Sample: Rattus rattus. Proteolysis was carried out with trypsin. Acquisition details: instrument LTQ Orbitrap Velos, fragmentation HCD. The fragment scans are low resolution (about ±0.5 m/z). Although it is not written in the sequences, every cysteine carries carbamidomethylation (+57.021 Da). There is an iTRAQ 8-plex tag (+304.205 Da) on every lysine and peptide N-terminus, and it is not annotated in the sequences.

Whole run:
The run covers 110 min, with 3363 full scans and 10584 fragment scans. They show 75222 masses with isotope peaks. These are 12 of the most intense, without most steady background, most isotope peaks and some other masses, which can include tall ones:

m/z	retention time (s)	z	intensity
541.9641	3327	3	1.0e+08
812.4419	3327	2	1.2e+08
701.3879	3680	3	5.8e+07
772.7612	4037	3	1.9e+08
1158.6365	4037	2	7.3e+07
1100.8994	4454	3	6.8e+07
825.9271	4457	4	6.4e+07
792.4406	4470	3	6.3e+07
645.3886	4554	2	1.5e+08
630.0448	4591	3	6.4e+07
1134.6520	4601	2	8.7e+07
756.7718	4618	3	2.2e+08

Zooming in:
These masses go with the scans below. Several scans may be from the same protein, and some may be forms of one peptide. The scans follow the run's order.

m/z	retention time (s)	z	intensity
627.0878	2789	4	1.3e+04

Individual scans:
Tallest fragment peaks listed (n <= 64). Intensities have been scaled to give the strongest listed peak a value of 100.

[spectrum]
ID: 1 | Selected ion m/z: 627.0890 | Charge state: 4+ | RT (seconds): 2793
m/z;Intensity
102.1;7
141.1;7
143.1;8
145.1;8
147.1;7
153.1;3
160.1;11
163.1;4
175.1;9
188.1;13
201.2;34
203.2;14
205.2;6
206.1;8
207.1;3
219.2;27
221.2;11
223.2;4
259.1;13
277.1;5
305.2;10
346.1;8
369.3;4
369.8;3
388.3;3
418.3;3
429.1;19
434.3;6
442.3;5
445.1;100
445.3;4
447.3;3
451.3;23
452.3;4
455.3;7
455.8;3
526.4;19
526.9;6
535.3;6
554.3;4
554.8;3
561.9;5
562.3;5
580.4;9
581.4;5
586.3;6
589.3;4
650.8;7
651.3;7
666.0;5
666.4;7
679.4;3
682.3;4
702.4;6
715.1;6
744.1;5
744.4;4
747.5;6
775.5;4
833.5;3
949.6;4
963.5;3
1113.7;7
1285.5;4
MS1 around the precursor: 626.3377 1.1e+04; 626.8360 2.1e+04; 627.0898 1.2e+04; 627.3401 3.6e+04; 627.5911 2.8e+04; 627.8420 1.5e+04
Candidate peptides:
* LQDNSSLLDIFVEM(+15.99)EK (85%)
* other (15%)
Annotation: 451.3 (y1+), 429.1 (y4++), 580.4 (y2+), 434.3 (y1-NH3+), 702.4 (b10++), 666.0 (y8++), 562.3 (y2-H2O+), 452.3 (y1+ isotope), 949.6 (b6+), 775.5 (b4+), 963.5 (b14++), 418.3 (b1+)

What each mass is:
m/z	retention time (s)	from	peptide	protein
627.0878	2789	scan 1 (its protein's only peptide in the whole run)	LQDNSSLLDIFVEM(+15.99)EK	Casp8 (rests on one peptide)